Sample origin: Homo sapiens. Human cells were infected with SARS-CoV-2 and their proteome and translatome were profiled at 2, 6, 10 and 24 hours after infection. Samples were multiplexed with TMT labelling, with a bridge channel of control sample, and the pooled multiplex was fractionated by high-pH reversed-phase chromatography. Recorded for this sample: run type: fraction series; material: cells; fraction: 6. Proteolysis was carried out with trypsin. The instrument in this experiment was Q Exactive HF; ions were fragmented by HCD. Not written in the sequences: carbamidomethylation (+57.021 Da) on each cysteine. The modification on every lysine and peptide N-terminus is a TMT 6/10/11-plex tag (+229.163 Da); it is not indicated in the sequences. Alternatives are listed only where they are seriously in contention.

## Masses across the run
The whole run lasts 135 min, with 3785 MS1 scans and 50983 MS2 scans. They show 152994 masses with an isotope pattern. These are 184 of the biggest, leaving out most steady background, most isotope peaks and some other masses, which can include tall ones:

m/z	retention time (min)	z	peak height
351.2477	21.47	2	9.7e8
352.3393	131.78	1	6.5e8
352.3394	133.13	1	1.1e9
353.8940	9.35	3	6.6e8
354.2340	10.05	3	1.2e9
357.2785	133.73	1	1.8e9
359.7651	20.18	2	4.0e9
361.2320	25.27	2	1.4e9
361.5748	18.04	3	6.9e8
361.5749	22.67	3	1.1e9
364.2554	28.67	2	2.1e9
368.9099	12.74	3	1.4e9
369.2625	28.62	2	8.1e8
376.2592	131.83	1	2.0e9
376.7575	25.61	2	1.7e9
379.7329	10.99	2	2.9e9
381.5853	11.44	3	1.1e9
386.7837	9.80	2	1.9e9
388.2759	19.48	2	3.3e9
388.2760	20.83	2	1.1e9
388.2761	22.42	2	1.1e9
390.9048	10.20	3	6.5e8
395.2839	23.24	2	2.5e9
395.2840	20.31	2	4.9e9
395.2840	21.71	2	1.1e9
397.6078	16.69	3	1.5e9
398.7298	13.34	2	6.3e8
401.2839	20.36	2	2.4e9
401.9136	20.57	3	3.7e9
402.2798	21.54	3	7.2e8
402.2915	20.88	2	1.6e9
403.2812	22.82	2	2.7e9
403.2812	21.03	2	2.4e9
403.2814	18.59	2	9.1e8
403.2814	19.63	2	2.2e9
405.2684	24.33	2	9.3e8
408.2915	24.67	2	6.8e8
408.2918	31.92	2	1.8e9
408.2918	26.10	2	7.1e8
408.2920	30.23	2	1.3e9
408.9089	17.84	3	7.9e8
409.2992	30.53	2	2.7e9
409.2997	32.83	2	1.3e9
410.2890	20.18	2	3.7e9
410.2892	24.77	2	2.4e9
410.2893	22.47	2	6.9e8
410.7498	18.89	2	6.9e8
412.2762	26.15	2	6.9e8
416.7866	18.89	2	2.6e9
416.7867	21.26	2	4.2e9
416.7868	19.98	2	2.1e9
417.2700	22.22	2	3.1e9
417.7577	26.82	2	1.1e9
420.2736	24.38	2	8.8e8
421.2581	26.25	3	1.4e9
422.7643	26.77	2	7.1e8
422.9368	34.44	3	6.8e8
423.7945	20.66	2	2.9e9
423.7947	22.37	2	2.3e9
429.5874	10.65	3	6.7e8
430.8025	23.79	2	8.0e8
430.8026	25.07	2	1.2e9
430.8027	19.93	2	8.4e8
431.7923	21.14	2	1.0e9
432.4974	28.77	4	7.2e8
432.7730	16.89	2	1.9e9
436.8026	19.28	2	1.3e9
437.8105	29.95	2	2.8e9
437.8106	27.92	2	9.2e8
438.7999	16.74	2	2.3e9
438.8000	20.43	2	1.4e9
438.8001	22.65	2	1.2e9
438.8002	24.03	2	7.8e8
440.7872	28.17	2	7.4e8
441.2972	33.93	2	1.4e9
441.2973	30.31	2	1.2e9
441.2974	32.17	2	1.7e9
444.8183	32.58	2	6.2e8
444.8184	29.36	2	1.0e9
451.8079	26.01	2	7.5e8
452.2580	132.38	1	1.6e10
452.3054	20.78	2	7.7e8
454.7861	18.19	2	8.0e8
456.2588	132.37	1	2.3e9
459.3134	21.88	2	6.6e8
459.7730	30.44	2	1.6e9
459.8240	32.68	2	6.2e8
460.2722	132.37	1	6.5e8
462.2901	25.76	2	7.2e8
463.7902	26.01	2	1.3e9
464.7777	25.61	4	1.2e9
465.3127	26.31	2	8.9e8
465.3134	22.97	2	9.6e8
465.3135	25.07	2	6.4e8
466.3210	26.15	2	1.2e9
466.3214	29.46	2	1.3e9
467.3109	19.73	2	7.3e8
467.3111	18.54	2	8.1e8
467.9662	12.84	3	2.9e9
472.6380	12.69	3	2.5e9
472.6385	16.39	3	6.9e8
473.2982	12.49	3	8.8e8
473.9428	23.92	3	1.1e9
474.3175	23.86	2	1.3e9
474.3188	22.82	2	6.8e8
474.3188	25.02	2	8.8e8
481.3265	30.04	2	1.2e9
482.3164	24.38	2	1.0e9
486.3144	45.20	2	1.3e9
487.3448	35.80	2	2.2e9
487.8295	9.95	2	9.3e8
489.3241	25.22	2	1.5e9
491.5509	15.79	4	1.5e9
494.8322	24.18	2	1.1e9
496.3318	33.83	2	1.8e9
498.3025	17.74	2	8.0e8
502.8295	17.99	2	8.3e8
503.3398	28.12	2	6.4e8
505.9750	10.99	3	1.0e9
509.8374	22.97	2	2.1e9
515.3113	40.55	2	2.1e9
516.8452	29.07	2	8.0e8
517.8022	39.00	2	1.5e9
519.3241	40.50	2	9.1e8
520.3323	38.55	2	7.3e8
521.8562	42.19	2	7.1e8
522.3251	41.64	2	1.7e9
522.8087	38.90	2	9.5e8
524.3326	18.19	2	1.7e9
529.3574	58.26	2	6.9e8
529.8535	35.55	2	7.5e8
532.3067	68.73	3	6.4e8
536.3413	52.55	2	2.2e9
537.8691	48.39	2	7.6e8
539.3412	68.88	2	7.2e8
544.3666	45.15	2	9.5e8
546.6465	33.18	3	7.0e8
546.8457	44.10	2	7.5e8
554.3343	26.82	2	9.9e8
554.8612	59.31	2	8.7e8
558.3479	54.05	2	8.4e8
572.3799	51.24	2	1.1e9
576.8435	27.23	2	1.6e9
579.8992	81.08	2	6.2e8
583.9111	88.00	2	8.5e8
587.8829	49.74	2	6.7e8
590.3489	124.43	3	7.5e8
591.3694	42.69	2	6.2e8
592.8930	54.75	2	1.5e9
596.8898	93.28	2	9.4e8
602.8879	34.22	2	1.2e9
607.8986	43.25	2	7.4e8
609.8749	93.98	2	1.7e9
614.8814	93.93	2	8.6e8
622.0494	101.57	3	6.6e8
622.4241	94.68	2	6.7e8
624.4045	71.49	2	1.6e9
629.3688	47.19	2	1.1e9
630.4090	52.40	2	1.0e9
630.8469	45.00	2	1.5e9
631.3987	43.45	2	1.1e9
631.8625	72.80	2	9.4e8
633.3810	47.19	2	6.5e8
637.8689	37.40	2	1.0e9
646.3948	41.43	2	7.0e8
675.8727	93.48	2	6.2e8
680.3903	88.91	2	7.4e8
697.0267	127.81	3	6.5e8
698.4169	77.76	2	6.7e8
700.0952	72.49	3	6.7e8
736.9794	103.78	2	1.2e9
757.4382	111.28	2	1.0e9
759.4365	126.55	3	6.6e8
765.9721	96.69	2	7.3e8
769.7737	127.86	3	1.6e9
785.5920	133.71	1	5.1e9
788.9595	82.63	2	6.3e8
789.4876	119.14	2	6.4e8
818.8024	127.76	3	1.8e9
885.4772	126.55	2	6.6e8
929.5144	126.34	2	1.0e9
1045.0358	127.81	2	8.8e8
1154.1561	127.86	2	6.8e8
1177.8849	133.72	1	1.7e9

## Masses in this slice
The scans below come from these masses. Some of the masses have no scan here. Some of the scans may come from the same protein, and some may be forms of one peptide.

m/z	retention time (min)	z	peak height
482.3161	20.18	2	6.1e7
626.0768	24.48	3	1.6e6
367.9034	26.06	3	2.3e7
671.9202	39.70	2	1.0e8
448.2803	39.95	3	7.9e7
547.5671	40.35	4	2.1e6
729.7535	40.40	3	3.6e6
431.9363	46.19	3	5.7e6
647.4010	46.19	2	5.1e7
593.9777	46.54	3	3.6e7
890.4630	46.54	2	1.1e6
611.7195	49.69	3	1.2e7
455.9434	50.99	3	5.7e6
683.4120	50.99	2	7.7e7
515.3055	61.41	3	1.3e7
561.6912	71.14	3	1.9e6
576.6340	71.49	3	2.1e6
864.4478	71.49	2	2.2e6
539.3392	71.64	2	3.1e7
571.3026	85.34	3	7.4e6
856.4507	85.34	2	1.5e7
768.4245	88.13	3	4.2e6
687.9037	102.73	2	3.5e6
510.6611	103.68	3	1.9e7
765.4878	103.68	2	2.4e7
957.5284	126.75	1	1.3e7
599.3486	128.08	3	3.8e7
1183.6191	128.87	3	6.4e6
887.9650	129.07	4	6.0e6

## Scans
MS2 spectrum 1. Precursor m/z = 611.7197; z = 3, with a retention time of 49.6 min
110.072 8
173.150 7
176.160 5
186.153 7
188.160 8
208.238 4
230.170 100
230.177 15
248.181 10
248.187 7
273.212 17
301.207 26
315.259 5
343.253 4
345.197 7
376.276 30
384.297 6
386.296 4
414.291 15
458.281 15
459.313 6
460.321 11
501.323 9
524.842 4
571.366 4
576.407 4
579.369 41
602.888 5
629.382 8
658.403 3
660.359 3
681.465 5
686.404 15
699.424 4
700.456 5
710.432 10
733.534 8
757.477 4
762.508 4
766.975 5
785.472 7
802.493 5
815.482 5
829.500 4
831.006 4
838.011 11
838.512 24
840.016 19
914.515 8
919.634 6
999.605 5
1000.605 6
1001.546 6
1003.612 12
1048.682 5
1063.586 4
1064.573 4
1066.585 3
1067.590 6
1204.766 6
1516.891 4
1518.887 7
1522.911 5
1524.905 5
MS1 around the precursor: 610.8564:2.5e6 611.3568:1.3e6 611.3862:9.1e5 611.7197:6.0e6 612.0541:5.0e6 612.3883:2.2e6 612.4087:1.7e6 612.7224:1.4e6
Assigned peaks:
* 230.170 = whole tag
* 273.212 = a_1
* 301.207 = b_1
* 376.276 = y_1
* 386.296 = a_2
* 414.291 = b_2
* 460.321 = y_4^2+
* 501.323 = b_3
* 524.842 = y_5^2+
* 602.888 = y_7^2+
* 629.382 = b_4
* 658.403 = y_8-17^2+
* 686.404 = b_5
* 710.432 = y_9^2+
* 733.534 = y_2
* 757.477 = a_6
* 766.975 = y_10^2+
* 785.472 = b_6
* 914.515 = b_7
* 919.634 = y_4
* 1001.546 = b_8
* 1048.682 = y_5
* 1204.766 = y_7
First choice: ALSQGVESVKK 0.99

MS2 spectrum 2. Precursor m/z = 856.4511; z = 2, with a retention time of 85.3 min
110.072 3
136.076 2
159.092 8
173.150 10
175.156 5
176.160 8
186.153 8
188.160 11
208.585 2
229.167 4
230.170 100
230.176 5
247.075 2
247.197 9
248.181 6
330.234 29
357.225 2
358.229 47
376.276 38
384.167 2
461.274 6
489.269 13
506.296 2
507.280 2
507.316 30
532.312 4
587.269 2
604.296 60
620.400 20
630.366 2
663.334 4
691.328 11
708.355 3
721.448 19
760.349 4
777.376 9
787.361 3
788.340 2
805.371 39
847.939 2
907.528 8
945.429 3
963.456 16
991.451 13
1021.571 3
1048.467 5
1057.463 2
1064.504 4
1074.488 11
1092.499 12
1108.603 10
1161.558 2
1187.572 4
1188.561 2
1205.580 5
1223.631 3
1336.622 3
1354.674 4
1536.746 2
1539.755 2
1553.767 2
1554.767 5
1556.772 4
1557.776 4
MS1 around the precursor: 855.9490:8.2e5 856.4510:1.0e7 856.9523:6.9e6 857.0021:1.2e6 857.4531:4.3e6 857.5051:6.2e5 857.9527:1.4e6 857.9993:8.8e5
Assigned peaks:
* 159.092 = imm W
* 230.170 = whole tag
* 247.075 = int. MD
* 330.234 = a_1
* 358.229 = b_1
* 376.276 = y_1
* 461.274 = a_2
* 489.269 = b_2
* 507.316 = y_2
* 587.269 = b_3-17
* 604.296 = b_3
* 620.400 = y_3
* 663.334 = a_4
* 691.328 = b_4
* 721.448 = y_4
* 777.376 = a_5
* 787.361 = b_5-18
* 788.340 = b_5-17
* 805.371 = b_5
* 847.939 = prec-17^2+
* 907.528 = y_5
* 963.456 = a_6
* 991.451 = b_6
* 1021.571 = y_6
* 1064.504 = a_7
* 1074.488 = b_7-18
* 1092.499 = b_7
* 1108.603 = y_7
* 1187.572 = b_8-18
* 1188.561 = b_8-17
* 1205.580 = b_8
* 1223.631 = y_8
* 1336.622 = b_9
* 1354.674 = y_9
First choice: QMDSNWTLMK 0.99

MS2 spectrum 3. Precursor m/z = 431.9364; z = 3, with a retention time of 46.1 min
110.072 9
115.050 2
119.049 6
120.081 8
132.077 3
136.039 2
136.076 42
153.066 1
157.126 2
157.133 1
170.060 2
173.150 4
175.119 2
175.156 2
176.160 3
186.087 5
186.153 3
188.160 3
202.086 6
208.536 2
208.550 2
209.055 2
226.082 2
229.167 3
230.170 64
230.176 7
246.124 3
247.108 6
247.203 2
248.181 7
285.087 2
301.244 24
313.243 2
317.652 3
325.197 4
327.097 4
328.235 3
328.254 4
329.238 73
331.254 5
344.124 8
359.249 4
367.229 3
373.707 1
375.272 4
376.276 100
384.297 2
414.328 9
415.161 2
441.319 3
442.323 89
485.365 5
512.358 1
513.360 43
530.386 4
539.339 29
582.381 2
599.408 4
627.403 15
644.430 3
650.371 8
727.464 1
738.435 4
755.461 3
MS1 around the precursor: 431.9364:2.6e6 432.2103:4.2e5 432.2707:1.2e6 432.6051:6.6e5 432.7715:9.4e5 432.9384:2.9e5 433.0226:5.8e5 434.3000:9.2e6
Assigned peaks:
* 136.076 = imm Y
* 186.087 = int. AN
* 230.170 = whole tag
* 301.244 = a_1
* 329.238 = b_1
* 359.249 = y_1-17
* 376.276 = y_1
* 414.328 = a_2
* 442.323 = b_2
* 485.365 = a_3
* 513.360 = b_3
* 539.339 = y_2
* 599.408 = a_4
* 627.403 = b_4
* 650.371 = y_3-17
* 727.464 = a_5
* 738.435 = b_5-17
* 755.461 = b_5
First choice: VLANQYK 0.99

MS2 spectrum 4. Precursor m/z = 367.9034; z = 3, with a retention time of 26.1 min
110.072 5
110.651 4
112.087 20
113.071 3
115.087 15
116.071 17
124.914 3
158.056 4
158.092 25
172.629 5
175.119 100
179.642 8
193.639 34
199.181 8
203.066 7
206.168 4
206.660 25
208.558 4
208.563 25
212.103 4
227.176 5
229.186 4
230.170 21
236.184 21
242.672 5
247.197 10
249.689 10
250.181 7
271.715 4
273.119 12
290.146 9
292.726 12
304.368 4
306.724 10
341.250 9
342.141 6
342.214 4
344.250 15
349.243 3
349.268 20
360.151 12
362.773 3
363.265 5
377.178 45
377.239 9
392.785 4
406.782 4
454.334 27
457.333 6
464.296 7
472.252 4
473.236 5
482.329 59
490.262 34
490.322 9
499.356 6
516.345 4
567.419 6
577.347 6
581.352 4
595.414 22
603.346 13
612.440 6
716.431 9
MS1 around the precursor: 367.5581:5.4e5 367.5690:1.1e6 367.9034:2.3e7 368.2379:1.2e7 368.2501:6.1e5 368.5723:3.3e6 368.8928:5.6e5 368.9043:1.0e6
Assigned peaks:
* 112.087 = imm R-17
* 158.092 = y_1-17
* 175.119 = y_1
* 193.639 = b_1^2+
* 199.181 = int. LI-28
* 203.066 = int. SD
* 227.176 = int. LI
* 230.170 = whole tag
* 250.181 = b_2^2+
* 273.119 = y_2-17
* 290.146 = y_2
* 306.724 = b_3^2+
* 360.151 = y_3-17
* 363.265 = b_4^2+
* 377.178 = y_3
* 406.782 = b_5^2+
* 464.296 = b_6^2+
* 472.252 = y_4-18
* 473.236 = y_4-17
* 482.329 = b_2-17
* 490.262 = y_4
* 499.356 = b_2
* 595.414 = b_3-17
* 603.346 = y_5
* 612.440 = b_3
* 716.431 = y_6
First choice: RLIISDR 0.99

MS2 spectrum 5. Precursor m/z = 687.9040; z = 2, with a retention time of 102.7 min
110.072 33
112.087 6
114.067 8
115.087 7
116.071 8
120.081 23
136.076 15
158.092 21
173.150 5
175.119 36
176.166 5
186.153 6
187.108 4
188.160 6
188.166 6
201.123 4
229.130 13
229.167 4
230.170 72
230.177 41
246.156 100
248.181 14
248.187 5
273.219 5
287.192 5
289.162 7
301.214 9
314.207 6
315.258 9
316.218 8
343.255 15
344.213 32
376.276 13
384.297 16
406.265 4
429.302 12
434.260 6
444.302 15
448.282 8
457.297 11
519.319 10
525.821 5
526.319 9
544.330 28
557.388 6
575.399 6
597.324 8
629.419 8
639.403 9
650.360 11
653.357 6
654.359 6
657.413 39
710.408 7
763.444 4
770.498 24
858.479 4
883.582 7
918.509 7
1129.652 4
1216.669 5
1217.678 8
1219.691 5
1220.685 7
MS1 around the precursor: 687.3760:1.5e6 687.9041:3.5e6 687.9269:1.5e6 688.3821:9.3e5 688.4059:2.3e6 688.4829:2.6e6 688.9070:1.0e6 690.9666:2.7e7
Assigned peaks:
* 112.087 = imm R-17
* 158.092 = y_1-17
* 175.119 = y_1
* 201.123 = int. IS
* 229.130 = y_2-17
* 230.170 = whole tag
* 246.156 = y_2
* 314.207 = int. ISL
* 316.218 = a_1
* 344.213 = b_1
* 429.302 = a_2
* 457.297 = b_2
* 526.319 = b_3-18
* 544.330 = b_3
* 629.419 = a_4
* 639.403 = b_4-18
* 657.413 = b_4
* 770.498 = b_5
* 883.582 = b_6
* 918.509 = y_8
* 1129.652 = b_8
First choice: NISLIIMDAR 0.99

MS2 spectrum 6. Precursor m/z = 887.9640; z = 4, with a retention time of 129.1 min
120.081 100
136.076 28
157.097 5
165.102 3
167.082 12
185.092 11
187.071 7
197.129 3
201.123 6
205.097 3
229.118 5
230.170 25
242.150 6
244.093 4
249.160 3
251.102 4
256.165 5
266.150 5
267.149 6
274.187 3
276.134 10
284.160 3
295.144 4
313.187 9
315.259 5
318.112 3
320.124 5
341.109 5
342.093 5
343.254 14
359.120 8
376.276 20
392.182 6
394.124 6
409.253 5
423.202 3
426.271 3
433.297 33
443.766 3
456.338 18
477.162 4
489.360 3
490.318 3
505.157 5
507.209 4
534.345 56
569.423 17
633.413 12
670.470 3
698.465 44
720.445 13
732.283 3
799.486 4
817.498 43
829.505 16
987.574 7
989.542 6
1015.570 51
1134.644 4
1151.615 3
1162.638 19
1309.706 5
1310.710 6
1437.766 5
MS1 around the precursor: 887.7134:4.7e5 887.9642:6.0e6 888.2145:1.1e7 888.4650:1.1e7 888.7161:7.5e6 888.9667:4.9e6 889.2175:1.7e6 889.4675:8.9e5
Assigned peaks:
* 120.081 = imm F
* 136.076 = imm Y
* 157.097 = int. PS-28
* 167.082 = int. PS-18
* 185.092 = int. PS
* 187.071 = int. GE
* 201.123 = int. VT
* 205.097 = int. FG
* 229.118 = int. LD
* 230.170 = whole tag
* 242.150 = int. QI
* 244.093 = int. QD
* 266.150 = int. PSV-18
* 267.149 = int. FF-28
* 276.134 = int. FQ
* 284.160 = int. PSV
* 295.144 = int. FF
* 315.259 = a_1
* 318.112 = int. EMG
* 320.124 = int. FGD
* 343.254 = b_1
* 359.120 = int. QDD
* 376.276 = y_1
* 392.182 = int. DYL
* 394.124 = int. DDY
* 409.253 = y_6^2+
* 423.202 = int. FFQ
* 433.297 = y_2
* 456.338 = b_2
* 507.209 = int. DDYL
* 534.345 = y_3
* 569.423 = b_3
* 633.413 = y_4
* 670.470 = a_4
* 698.465 = b_4
* 720.445 = y_5
* 799.486 = y_6-18
* 817.498 = y_6
* 829.505 = b_5
* 987.574 = a_7
* 989.542 = y_8
* 1015.570 = b_7
* 1134.644 = a_8
* 1162.638 = b_8
* 1309.706 = b_9
* 1310.710 = b_9 isotope
* 1437.766 = b_10
First choice: ILLEMGEFFQIQDDYLDLFGDPSVTGK 0.99

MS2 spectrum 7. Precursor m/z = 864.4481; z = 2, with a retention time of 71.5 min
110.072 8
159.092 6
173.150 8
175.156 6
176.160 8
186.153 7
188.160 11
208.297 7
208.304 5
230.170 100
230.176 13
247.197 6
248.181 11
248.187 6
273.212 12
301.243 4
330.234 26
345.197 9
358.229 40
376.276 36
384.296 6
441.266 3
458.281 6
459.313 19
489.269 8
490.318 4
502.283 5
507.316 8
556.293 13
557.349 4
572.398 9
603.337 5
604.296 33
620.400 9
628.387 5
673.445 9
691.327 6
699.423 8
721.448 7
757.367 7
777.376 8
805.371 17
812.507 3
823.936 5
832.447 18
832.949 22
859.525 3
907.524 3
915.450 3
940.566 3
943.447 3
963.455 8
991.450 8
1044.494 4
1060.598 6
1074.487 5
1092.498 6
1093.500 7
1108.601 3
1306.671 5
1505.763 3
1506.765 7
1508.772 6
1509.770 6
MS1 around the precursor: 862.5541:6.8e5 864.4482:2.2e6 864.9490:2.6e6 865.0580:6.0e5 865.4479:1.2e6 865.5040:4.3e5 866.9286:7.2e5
Compared with scan 2, this peptide measures about 15.99 Da heavier. The peaks in common include that scan's b_1, b_2, b_3, b_4, b_5, b_6, b_7 and y_1.
Assigned peaks:
* 159.092 = imm W
* 230.170 = whole tag
* 330.234 = a_1
* 358.229 = b_1
* 376.276 = y_1
* 459.313 = y_2-64
* 489.269 = b_2
* 572.398 = y_3-64
* 604.296 = b_3
* 673.445 = y_4-64
* 691.327 = b_4
* 777.376 = a_5
* 805.371 = b_5
* 832.447 = prec-64^2+
* 832.949 = prec-64^2+ isotope
* 859.525 = y_5-64
* 963.455 = a_6
* 991.450 = b_6
* 1060.598 = y_7-64
* 1074.487 = b_7-18
* 1092.498 = b_7
* 1093.500 = b_7 isotope
* 1306.671 = y_9-64
First choice: QMDSNWTLM(ox)K 0.98

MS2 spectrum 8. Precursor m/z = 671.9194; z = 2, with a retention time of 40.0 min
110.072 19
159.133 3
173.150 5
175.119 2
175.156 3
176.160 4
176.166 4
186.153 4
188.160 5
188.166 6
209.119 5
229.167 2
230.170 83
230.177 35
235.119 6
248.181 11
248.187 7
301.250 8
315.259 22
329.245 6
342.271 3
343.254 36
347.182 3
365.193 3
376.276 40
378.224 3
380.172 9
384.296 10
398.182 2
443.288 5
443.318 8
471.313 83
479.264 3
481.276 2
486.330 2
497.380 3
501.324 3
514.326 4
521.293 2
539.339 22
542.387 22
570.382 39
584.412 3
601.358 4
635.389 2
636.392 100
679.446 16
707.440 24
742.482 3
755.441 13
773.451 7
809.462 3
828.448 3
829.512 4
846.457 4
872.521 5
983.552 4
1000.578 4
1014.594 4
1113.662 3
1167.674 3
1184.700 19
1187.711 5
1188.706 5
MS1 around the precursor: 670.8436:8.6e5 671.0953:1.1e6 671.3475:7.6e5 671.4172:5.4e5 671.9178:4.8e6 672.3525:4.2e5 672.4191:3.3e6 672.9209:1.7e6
Assigned peaks:
* 110.072 = imm H
* 230.170 = whole tag
* 235.119 = int. HP
* 315.259 = a_1
* 343.254 = b_1
* 365.193 = int. QVH
* 376.276 = y_1
* 398.182 = int. HPY
* 443.318 = a_2
* 471.313 = b_2
* 539.339 = y_2
* 542.387 = a_3
* 570.382 = b_3
* 636.392 = y_3
* 679.446 = a_4
* 707.440 = b_4
* 755.441 = y_4-18
* 773.451 = y_4
* 872.521 = y_5
* 983.552 = y_6-17
* 1000.578 = y_6
First choice: IQVHPYK 0.99

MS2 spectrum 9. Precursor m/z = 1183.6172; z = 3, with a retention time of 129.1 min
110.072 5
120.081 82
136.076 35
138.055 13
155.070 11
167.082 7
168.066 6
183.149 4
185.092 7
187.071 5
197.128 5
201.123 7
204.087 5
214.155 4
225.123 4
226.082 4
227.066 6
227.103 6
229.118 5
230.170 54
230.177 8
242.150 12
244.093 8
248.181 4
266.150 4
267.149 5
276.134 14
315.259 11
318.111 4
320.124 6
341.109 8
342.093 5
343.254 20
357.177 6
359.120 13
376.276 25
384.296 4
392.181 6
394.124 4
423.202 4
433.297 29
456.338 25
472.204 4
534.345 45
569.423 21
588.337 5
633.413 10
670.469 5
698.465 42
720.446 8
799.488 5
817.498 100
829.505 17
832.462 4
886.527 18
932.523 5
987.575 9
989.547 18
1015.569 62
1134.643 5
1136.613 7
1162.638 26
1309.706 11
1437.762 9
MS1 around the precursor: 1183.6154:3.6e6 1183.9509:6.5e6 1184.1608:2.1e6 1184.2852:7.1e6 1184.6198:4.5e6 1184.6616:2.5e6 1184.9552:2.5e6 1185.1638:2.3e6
The same neutral mass as scan 6, in a different charge state and at about the same time. The peaks in common include that scan's b_10, y_1, y_2, y_3, y_4, y_5, y_6 and y_8.
Assigned peaks:
* 120.081 = imm F
* 136.076 = imm Y
* 167.082 = int. PS-18
* 185.092 = int. PS
* 187.071 = int. GE
* 201.123 = int. VT
* 214.155 = int. QI-28
* 229.118 = int. LD
* 230.170 = whole tag
* 242.150 = int. QI
* 244.093 = int. QD
* 276.134 = int. FQ
* 315.259 = a_1
* 318.111 = int. EMG
* 320.124 = int. FGD
* 343.254 = b_1
* 357.177 = int. IQD
* 359.120 = int. QDD
* 376.276 = y_1
* 392.181 = int. DYL
* 394.124 = int. DDY
* 423.202 = int. FFQ
* 433.297 = y_2
* 456.338 = b_2
* 472.204 = int. IQDD
* 534.345 = y_3
* 569.423 = b_3
* 633.413 = y_4
* 670.469 = a_4
* 698.465 = b_4
* 720.446 = y_5
* 799.488 = y_6-18
* 817.498 = y_6
* 829.505 = b_5
* 886.527 = b_6
* 932.523 = y_7
* 987.575 = a_7
* 989.547 = y_8
* 1015.569 = b_7
* 1134.643 = a_8
* 1136.613 = y_9
* 1162.638 = b_8
* 1309.706 = b_9
* 1437.762 = b_10
First choice: ILLEMGEFFQIQDDYLDLFGDPSVTGK 0.99

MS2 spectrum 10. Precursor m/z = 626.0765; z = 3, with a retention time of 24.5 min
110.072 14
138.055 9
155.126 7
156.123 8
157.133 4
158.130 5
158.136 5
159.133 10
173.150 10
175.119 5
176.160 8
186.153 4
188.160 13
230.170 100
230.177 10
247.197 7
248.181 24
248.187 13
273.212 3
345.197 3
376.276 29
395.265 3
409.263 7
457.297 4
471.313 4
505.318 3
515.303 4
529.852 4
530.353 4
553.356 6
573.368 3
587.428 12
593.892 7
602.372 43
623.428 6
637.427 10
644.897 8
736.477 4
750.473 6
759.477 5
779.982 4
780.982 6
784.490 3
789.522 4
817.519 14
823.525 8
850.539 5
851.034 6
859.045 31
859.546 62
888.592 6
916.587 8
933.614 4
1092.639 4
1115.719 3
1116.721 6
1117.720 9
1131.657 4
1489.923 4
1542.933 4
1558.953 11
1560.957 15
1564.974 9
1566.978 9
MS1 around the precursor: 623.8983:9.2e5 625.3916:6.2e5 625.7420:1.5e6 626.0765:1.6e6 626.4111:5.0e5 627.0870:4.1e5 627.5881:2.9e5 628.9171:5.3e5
Assigned peaks:
* 230.170 = whole tag
* 376.276 = y_1
* 409.263 = b_3^2+
* 471.313 = y_4-18^2+
* 505.318 = y_2
* 529.852 = y_5^2+
* 530.353 = y_5^2+ isotope
* 587.428 = b_1
* 602.372 = y_3
* 637.427 = b_5^2+
* 644.897 = y_7^2+
* 750.473 = b_7^2+
* 789.522 = a_3
* 817.519 = b_3
* 888.592 = a_4
* 916.587 = b_4
First choice: KTEVKPEK as its M+1 isotope 0.99

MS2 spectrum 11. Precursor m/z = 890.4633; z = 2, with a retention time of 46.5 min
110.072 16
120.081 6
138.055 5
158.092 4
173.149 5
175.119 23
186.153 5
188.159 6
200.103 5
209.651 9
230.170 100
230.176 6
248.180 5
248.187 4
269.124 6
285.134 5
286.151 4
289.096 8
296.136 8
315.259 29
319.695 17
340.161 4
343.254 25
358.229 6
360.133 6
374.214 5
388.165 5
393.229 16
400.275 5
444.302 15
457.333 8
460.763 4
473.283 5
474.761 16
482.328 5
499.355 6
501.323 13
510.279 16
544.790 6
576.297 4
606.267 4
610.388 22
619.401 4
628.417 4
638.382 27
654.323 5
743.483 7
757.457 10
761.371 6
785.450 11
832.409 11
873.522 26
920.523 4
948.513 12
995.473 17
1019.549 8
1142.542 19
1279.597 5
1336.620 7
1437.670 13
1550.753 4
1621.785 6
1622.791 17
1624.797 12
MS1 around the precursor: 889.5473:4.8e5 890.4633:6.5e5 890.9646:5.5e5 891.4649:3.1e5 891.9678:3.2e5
Assigned peaks:
* 110.072 = imm H
* 120.081 = imm F
* 158.092 = y_1-17
* 175.119 = y_1
* 200.103 = int. AQ
* 230.170 = whole tag
* 285.134 = int. HF
* 286.151 = y_2-17
* 289.096 = int. CQ
* 296.136 = int. TGH
* 315.259 = a_1
* 343.254 = b_1
* 360.133 = int. ACQ
* 374.214 = y_3
* 388.165 = int. CQV
* 444.302 = b_2
* 473.283 = y_4
* 474.761 = b_6^2+
* 501.323 = b_3
* 510.279 = b_7^2+
* 610.388 = a_4
* 638.382 = b_4
* 654.323 = b_9^2+
* 757.457 = a_5
* 761.371 = y_6
* 785.450 = b_5
* 832.409 = y_7
* 920.523 = a_6
* 948.513 = b_6
* 995.473 = y_8
* 1019.549 = b_7
* 1142.542 = y_9
* 1279.597 = y_10
* 1336.620 = y_11
* 1437.670 = y_12
First choice: ITGHFYACQVAQR 0.99

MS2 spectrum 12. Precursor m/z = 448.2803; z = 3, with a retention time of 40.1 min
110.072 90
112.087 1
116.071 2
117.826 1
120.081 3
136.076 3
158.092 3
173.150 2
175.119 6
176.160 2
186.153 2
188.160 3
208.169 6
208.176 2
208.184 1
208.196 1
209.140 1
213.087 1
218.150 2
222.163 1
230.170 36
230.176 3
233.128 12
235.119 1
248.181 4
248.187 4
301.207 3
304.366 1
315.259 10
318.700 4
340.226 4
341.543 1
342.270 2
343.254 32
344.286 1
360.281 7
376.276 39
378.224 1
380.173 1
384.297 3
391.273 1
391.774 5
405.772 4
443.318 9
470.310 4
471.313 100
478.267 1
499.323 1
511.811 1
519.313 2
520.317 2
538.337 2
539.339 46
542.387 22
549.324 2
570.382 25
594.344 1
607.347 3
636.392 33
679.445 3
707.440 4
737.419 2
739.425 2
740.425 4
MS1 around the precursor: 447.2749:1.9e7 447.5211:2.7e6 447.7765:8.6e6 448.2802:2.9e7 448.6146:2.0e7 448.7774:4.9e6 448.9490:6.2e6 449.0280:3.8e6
The same neutral mass as scan 8, at another charge and at about the same time. The peaks in common include scan 8's b_1, b_2, b_3, b_4, y_1, y_2 and y_3.
Assigned peaks:
* 110.072 = imm H
* 136.076 = imm Y
* 230.170 = whole tag
* 235.119 = int. HP
* 315.259 = a_1
* 318.700 = y_3^2+
* 343.254 = b_1
* 376.276 = y_1
* 443.318 = a_2
* 471.313 = b_2
* 539.339 = y_2
* 542.387 = a_3
* 570.382 = b_3
* 636.392 = y_3
* 679.445 = a_4
* 707.440 = b_4
First choice: IQVHPYK 0.99

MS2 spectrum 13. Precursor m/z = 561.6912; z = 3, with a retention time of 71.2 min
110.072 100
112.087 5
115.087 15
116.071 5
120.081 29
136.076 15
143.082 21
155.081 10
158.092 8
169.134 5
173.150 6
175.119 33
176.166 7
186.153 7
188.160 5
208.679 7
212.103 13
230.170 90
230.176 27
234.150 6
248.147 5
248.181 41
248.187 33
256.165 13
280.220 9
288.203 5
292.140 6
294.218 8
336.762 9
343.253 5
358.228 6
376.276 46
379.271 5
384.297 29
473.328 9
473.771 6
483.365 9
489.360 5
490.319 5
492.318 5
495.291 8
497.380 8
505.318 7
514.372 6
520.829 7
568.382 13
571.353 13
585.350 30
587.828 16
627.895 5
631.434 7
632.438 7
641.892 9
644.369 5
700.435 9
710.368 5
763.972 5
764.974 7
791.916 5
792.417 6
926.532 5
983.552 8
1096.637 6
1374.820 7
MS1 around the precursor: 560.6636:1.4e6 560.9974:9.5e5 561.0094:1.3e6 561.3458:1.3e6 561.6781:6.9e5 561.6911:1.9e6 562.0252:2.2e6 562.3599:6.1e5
Assigned peaks:
* 112.087 = imm R-17
* 158.092 = y_1-17
* 175.119 = y_1
* 230.170 = whole tag
* 288.203 = y_2
* 294.218 = b_1^2+
* 379.271 = b_3^2+
* 492.318 = b_5^2+
* 514.372 = y_4
* 520.829 = b_6^2+
* 585.350 = b_7^2+
* 641.892 = b_8^2+
* 700.435 = y_6
* 926.532 = y_8
* 983.552 = y_9
* 1096.637 = y_10
First choice: KLGPEGELLIR 0.99

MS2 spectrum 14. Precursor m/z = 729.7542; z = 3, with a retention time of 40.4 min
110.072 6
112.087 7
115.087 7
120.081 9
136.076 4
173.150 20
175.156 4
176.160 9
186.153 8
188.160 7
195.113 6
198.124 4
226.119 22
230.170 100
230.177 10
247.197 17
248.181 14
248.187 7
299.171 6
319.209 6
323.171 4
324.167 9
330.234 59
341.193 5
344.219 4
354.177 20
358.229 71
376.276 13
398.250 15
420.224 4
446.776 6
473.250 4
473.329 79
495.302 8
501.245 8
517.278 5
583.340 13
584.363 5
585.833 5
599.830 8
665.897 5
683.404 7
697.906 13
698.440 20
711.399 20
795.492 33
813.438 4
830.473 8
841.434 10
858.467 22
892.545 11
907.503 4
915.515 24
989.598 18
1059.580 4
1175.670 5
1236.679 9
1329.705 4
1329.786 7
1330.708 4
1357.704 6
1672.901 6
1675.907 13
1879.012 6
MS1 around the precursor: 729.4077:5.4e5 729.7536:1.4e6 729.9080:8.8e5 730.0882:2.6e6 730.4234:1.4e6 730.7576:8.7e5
Assigned peaks:
* 112.087 = imm R-17
* 120.081 = imm F
* 195.113 = int. PP
* 198.124 = int. PQ-28
* 226.119 = int. PQ
* 230.170 = whole tag
* 323.171 = int. PPQ
* 330.234 = a_1
* 341.193 = int. PSR
* 354.177 = int. PQQ
* 358.229 = b_1
* 376.276 = y_1
* 398.250 = y_5^2+
* 420.224 = int. PPPQ
* 446.776 = y_6^2+
* 473.329 = y_2
* 495.302 = y_7^2+
* 501.245 = int. PQQF
* 517.278 = int. PPPPQ
* 583.340 = b_3
* 584.363 = y_3-17
* 599.830 = b_8^2+
* 683.404 = a_4
* 698.440 = y_4
* 711.399 = b_4
* 795.492 = y_5
* 830.473 = a_5
* 841.434 = b_5-17
* 858.467 = b_5
* 892.545 = y_6
* 915.515 = y_14^2+
* 989.598 = y_7
* 1329.786 = y_10
First choice: QPQQFPSRPPPPQPK 0.99

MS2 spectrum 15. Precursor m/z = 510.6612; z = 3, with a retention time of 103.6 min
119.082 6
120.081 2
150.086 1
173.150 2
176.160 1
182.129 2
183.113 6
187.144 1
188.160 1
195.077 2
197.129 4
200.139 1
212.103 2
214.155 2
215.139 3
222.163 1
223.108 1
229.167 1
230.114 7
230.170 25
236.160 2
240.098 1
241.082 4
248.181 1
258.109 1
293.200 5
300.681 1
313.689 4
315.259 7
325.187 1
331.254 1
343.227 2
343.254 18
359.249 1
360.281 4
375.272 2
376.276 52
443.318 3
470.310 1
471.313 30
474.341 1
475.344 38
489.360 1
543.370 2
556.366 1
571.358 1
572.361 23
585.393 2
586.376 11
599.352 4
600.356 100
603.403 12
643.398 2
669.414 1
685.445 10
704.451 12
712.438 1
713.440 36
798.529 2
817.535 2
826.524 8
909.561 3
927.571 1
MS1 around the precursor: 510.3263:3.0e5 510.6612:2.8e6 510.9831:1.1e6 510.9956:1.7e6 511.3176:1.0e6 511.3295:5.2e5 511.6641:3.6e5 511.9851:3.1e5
Assigned peaks:
* 187.144 = int. LT-28
* 197.129 = int. LT-18
* 212.103 = int. TQ-18
* 215.139 = int. LT
* 230.114 = int. TQ
* 230.170 = whole tag
* 240.098 = int. QE-18
* 258.109 = int. QE
* 315.259 = a_1
* 343.254 = b_1
* 359.249 = y_1-17
* 376.276 = y_1
* 443.318 = a_2
* 471.313 = b_2
* 475.344 = y_2
* 572.361 = a_3
* 585.393 = y_3-18
* 586.376 = y_3-17
* 600.356 = b_3
* 603.403 = y_3
* 685.445 = a_4
* 704.451 = y_4
* 713.440 = b_4
* 798.529 = a_5
* 817.535 = y_5
* 826.524 = b_5
* 909.561 = b_6-18
* 927.571 = b_6
First choice: IQEILTQVK 0.99

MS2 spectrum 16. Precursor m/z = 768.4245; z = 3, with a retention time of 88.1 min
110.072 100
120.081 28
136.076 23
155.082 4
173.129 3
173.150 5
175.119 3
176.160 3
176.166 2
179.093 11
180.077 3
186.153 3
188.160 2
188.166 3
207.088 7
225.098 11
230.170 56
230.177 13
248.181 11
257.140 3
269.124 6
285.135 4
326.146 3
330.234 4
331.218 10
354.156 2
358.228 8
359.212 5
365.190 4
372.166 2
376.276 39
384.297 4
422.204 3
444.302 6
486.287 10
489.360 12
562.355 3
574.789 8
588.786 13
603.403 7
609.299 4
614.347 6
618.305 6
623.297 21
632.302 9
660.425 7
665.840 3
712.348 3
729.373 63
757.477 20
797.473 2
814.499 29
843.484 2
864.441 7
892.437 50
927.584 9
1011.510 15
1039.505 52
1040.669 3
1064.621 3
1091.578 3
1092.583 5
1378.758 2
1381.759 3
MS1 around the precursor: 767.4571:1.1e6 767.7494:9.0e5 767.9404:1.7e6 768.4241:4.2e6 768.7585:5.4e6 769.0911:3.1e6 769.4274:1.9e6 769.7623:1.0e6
Assigned peaks:
* 110.072 = imm H
* 120.081 = imm F
* 136.076 = imm Y
* 155.082 = int. GP
* 207.088 = int. HS-18
* 225.098 = int. HS
* 230.170 = whole tag
* 257.140 = int. FH-28
* 269.124 = int. PGN
* 285.135 = int. FH
* 326.146 = int. GPGN
* 330.234 = a_1
* 354.156 = int. FHS-18
* 358.228 = b_1
* 372.166 = int. FHS
* 376.276 = y_1
* 486.287 = b_2
* 489.360 = y_2
* 588.786 = b_7^2+
* 603.403 = y_3
* 614.347 = b_3
* 623.297 = b_8-18^2+
* 632.302 = b_8^2+
* 660.425 = y_4
* 712.348 = b_4-17
* 729.373 = b_4
* 757.477 = y_5
* 797.473 = y_6-17
* 814.499 = y_6
* 864.441 = a_5
* 892.437 = b_5
* 927.584 = y_7
* 1011.510 = a_6
* 1039.505 = b_6
* 1040.669 = y_8
First choice: QQQDYFHSILGPGNIK 0.99

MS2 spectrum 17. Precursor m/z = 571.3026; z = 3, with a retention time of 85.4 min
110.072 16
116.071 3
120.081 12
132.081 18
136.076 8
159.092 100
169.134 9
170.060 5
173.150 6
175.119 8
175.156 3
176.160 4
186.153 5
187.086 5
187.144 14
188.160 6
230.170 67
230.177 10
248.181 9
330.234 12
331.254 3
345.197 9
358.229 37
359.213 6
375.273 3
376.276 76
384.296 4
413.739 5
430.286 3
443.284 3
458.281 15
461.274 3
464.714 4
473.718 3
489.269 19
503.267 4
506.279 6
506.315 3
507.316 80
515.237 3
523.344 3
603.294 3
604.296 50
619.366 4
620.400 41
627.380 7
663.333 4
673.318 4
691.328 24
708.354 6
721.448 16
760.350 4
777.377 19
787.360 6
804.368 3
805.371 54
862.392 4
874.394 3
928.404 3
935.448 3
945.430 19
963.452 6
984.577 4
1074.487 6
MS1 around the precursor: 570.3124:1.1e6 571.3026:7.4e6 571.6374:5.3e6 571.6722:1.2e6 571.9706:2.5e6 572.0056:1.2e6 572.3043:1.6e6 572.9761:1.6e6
Same neutral mass as scan 2, at another charge and at about the same time. The peaks in common include scan 2's b_2, b_3, b_4, b_5, y_1, y_2, y_3 and y_4.
Assigned peaks:
* 159.092 = imm W
* 230.170 = whole tag
* 330.234 = a_1
* 358.229 = b_1
* 376.276 = y_1
* 461.274 = a_2
* 489.269 = b_2
* 507.316 = y_2
* 604.296 = b_3
* 620.400 = y_3
* 663.333 = a_4
* 673.318 = b_4-18
* 691.328 = b_4
* 721.448 = y_4
* 777.377 = a_5
* 787.360 = b_5-18
* 805.371 = b_5
* 1074.487 = b_7-18
First choice: QMDSNWTLMK 0.99

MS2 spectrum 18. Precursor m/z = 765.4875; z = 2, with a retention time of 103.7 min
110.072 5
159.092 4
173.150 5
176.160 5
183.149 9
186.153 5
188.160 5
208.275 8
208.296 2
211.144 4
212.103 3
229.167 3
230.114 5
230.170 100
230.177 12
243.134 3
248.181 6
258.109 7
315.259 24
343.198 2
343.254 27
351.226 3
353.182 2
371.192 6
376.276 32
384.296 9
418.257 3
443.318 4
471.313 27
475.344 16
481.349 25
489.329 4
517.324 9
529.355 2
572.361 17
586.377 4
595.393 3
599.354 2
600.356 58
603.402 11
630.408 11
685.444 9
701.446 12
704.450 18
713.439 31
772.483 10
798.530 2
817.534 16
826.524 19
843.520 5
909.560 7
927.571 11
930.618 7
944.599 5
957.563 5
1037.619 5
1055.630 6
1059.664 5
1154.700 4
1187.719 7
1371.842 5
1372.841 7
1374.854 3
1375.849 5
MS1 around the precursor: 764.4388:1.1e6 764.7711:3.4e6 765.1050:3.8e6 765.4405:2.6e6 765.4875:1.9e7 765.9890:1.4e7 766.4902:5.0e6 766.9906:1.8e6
Same neutral mass as scan 15, at another charge and at about the same time. Recurring here: scan 15's b_4, b_5, b_6, y_1, y_2, y_3, y_4 and y_5.
Assigned peaks:
* 212.103 = int. TQ-18
* 230.114 = int. TQ
* 230.170 = whole tag
* 243.134 = int. EI
* 258.109 = int. QE
* 315.259 = a_1
* 343.198 = int. LTQ
* 343.254 = b_1
* 353.182 = int. QEI-18
* 371.192 = int. QEI
* 376.276 = y_1
* 443.318 = a_2
* 471.313 = b_2
* 475.344 = y_2
* 572.361 = a_3
* 586.377 = y_3-17
* 600.356 = b_3
* 603.402 = y_3
* 685.444 = a_4
* 704.450 = y_4
* 713.439 = b_4
* 798.530 = a_5
* 817.534 = y_5
* 826.524 = b_5
* 909.560 = b_6-18
* 927.571 = b_6
* 930.618 = y_6
* 1037.619 = b_7-18
* 1055.630 = b_7
* 1059.664 = y_7
* 1154.700 = b_8
* 1187.719 = y_8
First choice: IQEILTQVK 0.99

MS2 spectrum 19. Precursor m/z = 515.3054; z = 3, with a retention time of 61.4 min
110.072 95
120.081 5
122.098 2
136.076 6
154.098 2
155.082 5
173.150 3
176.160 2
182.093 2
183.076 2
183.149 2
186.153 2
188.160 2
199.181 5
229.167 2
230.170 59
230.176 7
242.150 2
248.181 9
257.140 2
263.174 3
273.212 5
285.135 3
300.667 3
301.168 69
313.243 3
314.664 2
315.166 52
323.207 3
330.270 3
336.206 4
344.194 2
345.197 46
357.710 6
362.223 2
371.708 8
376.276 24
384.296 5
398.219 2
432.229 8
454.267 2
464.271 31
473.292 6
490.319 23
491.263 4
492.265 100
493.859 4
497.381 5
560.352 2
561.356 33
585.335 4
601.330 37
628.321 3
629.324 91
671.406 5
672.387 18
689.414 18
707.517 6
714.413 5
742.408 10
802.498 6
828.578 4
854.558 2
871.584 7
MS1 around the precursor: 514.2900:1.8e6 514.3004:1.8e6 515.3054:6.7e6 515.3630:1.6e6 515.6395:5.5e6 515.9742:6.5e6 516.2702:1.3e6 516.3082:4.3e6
Assigned peaks:
* 110.072 = imm H
* 120.081 = imm F
* 230.170 = whole tag
* 242.150 = int. IQ
* 257.140 = int. FH-28
* 285.135 = int. FH
* 315.166 = b_3^2+
* 345.197 = b_1
* 371.708 = b_4^2+
* 376.276 = y_1
* 398.219 = int. FHL
* 464.271 = a_2
* 473.292 = y_2-17
* 490.319 = y_2
* 492.265 = b_2
* 561.356 = y_3
* 601.330 = a_3
* 629.324 = b_3
* 671.406 = y_4-18
* 672.387 = y_4-17
* 689.414 = y_4
* 714.413 = a_4
* 742.408 = b_4
* 802.498 = y_5
First choice: DFHLIQANK 0.99

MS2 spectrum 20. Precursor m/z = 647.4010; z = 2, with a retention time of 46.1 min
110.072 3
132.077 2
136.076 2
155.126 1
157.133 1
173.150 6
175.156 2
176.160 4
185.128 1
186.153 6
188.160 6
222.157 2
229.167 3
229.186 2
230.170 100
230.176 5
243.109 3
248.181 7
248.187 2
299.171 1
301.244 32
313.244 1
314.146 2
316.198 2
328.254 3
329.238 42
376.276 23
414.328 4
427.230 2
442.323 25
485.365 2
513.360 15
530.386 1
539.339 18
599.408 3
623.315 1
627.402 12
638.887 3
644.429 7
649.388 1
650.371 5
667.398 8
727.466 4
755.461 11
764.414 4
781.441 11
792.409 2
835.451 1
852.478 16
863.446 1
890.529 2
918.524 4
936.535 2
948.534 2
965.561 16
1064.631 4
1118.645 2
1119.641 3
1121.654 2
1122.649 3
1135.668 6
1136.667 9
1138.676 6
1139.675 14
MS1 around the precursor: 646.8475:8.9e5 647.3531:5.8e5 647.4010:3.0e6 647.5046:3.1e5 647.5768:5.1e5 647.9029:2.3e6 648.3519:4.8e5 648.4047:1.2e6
Same neutral mass as scan 3, in a different charge state and at about the same time. The peaks in common include that scan's b_1, b_2, b_3, b_4, b_5, y_1 and y_2.
Assigned peaks:
* 136.076 = imm Y
* 157.133 = int. LA-28
* 185.128 = int. LA
* 230.170 = whole tag
* 243.109 = int. NQ
* 299.171 = int. LAN
* 301.244 = a_1
* 314.146 = int. ANQ
* 329.238 = b_1
* 376.276 = y_1
* 414.328 = a_2
* 427.230 = int. LANQ
* 442.323 = b_2
* 485.365 = a_3
* 513.360 = b_3
* 539.339 = y_2
* 599.408 = a_4
* 627.402 = b_4
* 638.887 = prec-17^2+
* 649.388 = y_3-18
* 650.371 = y_3-17
* 667.398 = y_3
* 727.466 = a_5
* 755.461 = b_5
* 764.414 = y_4-17
* 781.441 = y_4
* 835.451 = y_5-17
* 852.478 = y_5
* 890.529 = a_6
* 918.524 = b_6
* 948.534 = y_6-17
* 965.561 = y_6
First choice: VLANQYK 0.99

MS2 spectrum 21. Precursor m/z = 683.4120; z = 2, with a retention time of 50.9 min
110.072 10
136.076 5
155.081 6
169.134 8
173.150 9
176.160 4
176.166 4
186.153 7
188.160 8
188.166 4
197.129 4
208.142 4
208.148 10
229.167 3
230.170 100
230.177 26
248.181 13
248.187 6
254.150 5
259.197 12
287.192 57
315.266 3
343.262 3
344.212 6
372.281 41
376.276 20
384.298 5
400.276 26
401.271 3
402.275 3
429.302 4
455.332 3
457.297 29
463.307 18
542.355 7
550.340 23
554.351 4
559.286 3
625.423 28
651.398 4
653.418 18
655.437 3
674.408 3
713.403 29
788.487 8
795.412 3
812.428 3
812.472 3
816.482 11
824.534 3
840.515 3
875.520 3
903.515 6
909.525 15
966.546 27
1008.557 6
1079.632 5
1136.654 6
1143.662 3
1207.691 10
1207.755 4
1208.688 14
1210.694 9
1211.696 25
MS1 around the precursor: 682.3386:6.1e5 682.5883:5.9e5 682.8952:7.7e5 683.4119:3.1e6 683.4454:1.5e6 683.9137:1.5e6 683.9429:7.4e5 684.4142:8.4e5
Assigned peaks:
* 136.076 = imm Y
* 155.081 = int. GP
* 169.134 = int. PV-28
* 197.129 = int. PV
* 230.170 = whole tag
* 254.150 = int. GPV
* 259.197 = a_1
* 287.192 = b_1
* 372.281 = a_2
* 376.276 = y_1
* 400.276 = b_2
* 429.302 = a_3
* 457.297 = b_3
* 463.307 = y_2
* 550.340 = y_3
* 554.351 = b_4
* 625.423 = a_5
* 653.418 = b_5
* 674.408 = prec-18^2+
* 713.403 = y_4
* 788.487 = a_6
* 812.472 = y_5
* 816.482 = b_6
* 875.520 = a_7
* 903.515 = b_7
* 909.525 = y_6
* 966.546 = y_7
* 1079.632 = y_8
First choice: GIGPVYSSK 0.99

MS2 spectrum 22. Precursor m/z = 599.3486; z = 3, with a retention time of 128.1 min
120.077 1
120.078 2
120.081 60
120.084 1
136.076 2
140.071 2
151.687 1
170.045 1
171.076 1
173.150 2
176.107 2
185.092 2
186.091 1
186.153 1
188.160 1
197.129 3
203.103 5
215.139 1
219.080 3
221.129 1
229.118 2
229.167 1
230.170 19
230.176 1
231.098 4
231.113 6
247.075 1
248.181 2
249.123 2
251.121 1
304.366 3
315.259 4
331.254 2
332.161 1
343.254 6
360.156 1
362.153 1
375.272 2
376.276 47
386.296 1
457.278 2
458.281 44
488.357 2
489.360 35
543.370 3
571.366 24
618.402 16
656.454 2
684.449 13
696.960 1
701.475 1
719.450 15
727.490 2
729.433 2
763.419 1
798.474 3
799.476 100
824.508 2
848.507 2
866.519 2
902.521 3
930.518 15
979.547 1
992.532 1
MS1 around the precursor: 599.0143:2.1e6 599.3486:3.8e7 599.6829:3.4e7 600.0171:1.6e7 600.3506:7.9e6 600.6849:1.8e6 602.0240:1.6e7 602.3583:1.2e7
Assigned peaks:
* 120.081 = imm F
* 203.103 = int. TE-28
* 219.080 = int. DM-28
* 221.129 = int. FT-28
* 229.118 = int. DI
* 230.170 = whole tag
* 231.098 = int. TE
* 231.113 = int. FT-18
* 247.075 = int. DM
* 249.123 = int. FT
* 315.259 = a_1
* 343.254 = b_1
* 360.156 = int. LDM
* 376.276 = y_1
* 458.281 = b_2
* 489.360 = y_2
* 543.370 = a_3
* 571.366 = b_3
* 618.402 = y_3
* 656.454 = a_4
* 684.449 = b_4
* 719.450 = y_4
* 799.476 = b_5
* 848.507 = y_5-18
* 866.519 = y_5
* 902.521 = a_6
* 930.518 = b_6
* 979.547 = y_6-18
First choice: LDILDMFTEIK 0.99

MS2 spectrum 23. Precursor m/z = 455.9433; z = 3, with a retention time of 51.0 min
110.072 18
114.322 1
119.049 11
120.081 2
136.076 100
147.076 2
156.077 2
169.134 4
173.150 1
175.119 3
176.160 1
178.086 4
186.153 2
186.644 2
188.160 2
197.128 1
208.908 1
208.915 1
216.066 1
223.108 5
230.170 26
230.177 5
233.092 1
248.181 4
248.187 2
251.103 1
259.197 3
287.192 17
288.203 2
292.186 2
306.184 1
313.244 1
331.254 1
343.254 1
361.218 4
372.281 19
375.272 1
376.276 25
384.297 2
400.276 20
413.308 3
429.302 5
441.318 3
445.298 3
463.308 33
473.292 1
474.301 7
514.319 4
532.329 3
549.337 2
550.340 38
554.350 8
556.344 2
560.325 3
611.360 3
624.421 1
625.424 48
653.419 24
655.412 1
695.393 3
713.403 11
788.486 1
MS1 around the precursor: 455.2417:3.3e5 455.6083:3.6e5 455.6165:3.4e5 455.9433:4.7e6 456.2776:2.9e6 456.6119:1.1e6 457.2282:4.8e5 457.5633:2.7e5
Same neutral mass as scan 21, in a different charge state and at about the same time. The peaks in common include that scan's b_1, b_2, b_4, b_5, y_1, y_2, y_3 and y_4.
Assigned peaks:
* 136.076 = imm Y
* 169.134 = int. PV-28
* 197.128 = int. PV
* 223.108 = int. YS-28
* 230.170 = whole tag
* 233.092 = int. YS-18
* 251.103 = int. YS
* 259.197 = a_1
* 287.192 = b_1
* 372.281 = a_2
* 376.276 = y_1
* 400.276 = b_2
* 429.302 = a_3
* 445.298 = y_2-18
* 463.308 = y_2
* 532.329 = y_3-18
* 550.340 = y_3
* 554.350 = b_4
* 625.424 = a_5
* 653.419 = b_5
* 695.393 = y_4-18
* 713.403 = y_4
First choice: GIGPVYSSK 0.99

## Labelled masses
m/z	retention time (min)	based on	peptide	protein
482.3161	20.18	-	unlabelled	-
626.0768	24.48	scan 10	KTEVKPEK as its M+1 isotope	USP8
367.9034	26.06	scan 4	RLIISDR	ADSS2 (or a close relative)
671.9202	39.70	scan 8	IQVHPYK	XPNPEP1
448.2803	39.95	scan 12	IQVHPYK	XPNPEP1
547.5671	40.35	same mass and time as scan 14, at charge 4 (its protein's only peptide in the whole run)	QPQQFPSRPPPPQPK	ADAM9 (rests on one peptide)
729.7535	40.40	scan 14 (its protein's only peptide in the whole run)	QPQQFPSRPPPPQPK	ADAM9 (rests on one peptide)
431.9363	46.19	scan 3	VLANQYK	ADSS2
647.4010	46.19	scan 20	VLANQYK	ADSS2
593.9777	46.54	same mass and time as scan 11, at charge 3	ITGHFYACQVAQR	IGF2BP3
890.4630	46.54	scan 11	ITGHFYACQVAQR	IGF2BP3
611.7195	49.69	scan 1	ALSQGVESVKK	TIMM44
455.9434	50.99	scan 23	GIGPVYSSK	ADSS2
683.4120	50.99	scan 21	GIGPVYSSK	ADSS2
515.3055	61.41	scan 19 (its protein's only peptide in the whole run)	DFHLIQANK	MIER1 (rests on one peptide)
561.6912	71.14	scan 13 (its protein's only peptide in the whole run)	KLGPEGELLIR	SLC1A5 (rests on one peptide)
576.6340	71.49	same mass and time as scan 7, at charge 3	QMDSNWTLM(ox)K	XPNPEP1
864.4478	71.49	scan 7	QMDSNWTLM(ox)K	XPNPEP1
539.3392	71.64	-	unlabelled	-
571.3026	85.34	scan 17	QMDSNWTLMK	XPNPEP1
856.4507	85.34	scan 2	QMDSNWTLMK	XPNPEP1
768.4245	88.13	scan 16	QQQDYFHSILGPGNIK	USP8
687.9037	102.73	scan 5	NISLIIMDAR	USP8
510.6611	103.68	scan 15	IQEILTQVK	IGF2BP3
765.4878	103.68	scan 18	IQEILTQVK	IGF2BP3
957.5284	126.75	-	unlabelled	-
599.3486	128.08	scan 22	LDILDMFTEIK	ADSS2
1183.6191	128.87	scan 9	ILLEMGEFFQIQDDYLDLFGDPSVTGK	FDPS
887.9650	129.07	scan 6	ILLEMGEFFQIQDDYLDLFGDPSVTGK	FDPS

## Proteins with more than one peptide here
- Scans 2, 7, 8, 12 and 17: 2 peptides of Xaa-Pro aminopeptidase 1 (XPNPEP1, Q9NQW7). These scans cover residues 85-94 and 263-269 of its 623 residues.
- Scans 3, 4, 20, 21, 22 and 23: 4 peptides of Adenylosuccinate synthetase isozyme 2 (ADSS2, P30520). These scans cover residues 126-132, 165-173, 197-203 and 363-373 of its 456 residues. 1 of the peptides could also come from a close relative.
- Scans 5, 10 and 16: 3 peptides of Ubiquitin carboxyl-terminal hydrolase 8 (USP8, P40818). These scans cover residues 23-30, 81-96 and 196-205 of its 1118 residues.
- Scans 11, 15 and 18: 2 peptides of Insulin-like growth factor 2 mRNA-binding protein 3 (IGF2BP3, O00425). These scans cover residues 539-551 and 553-561 of its 579 residues.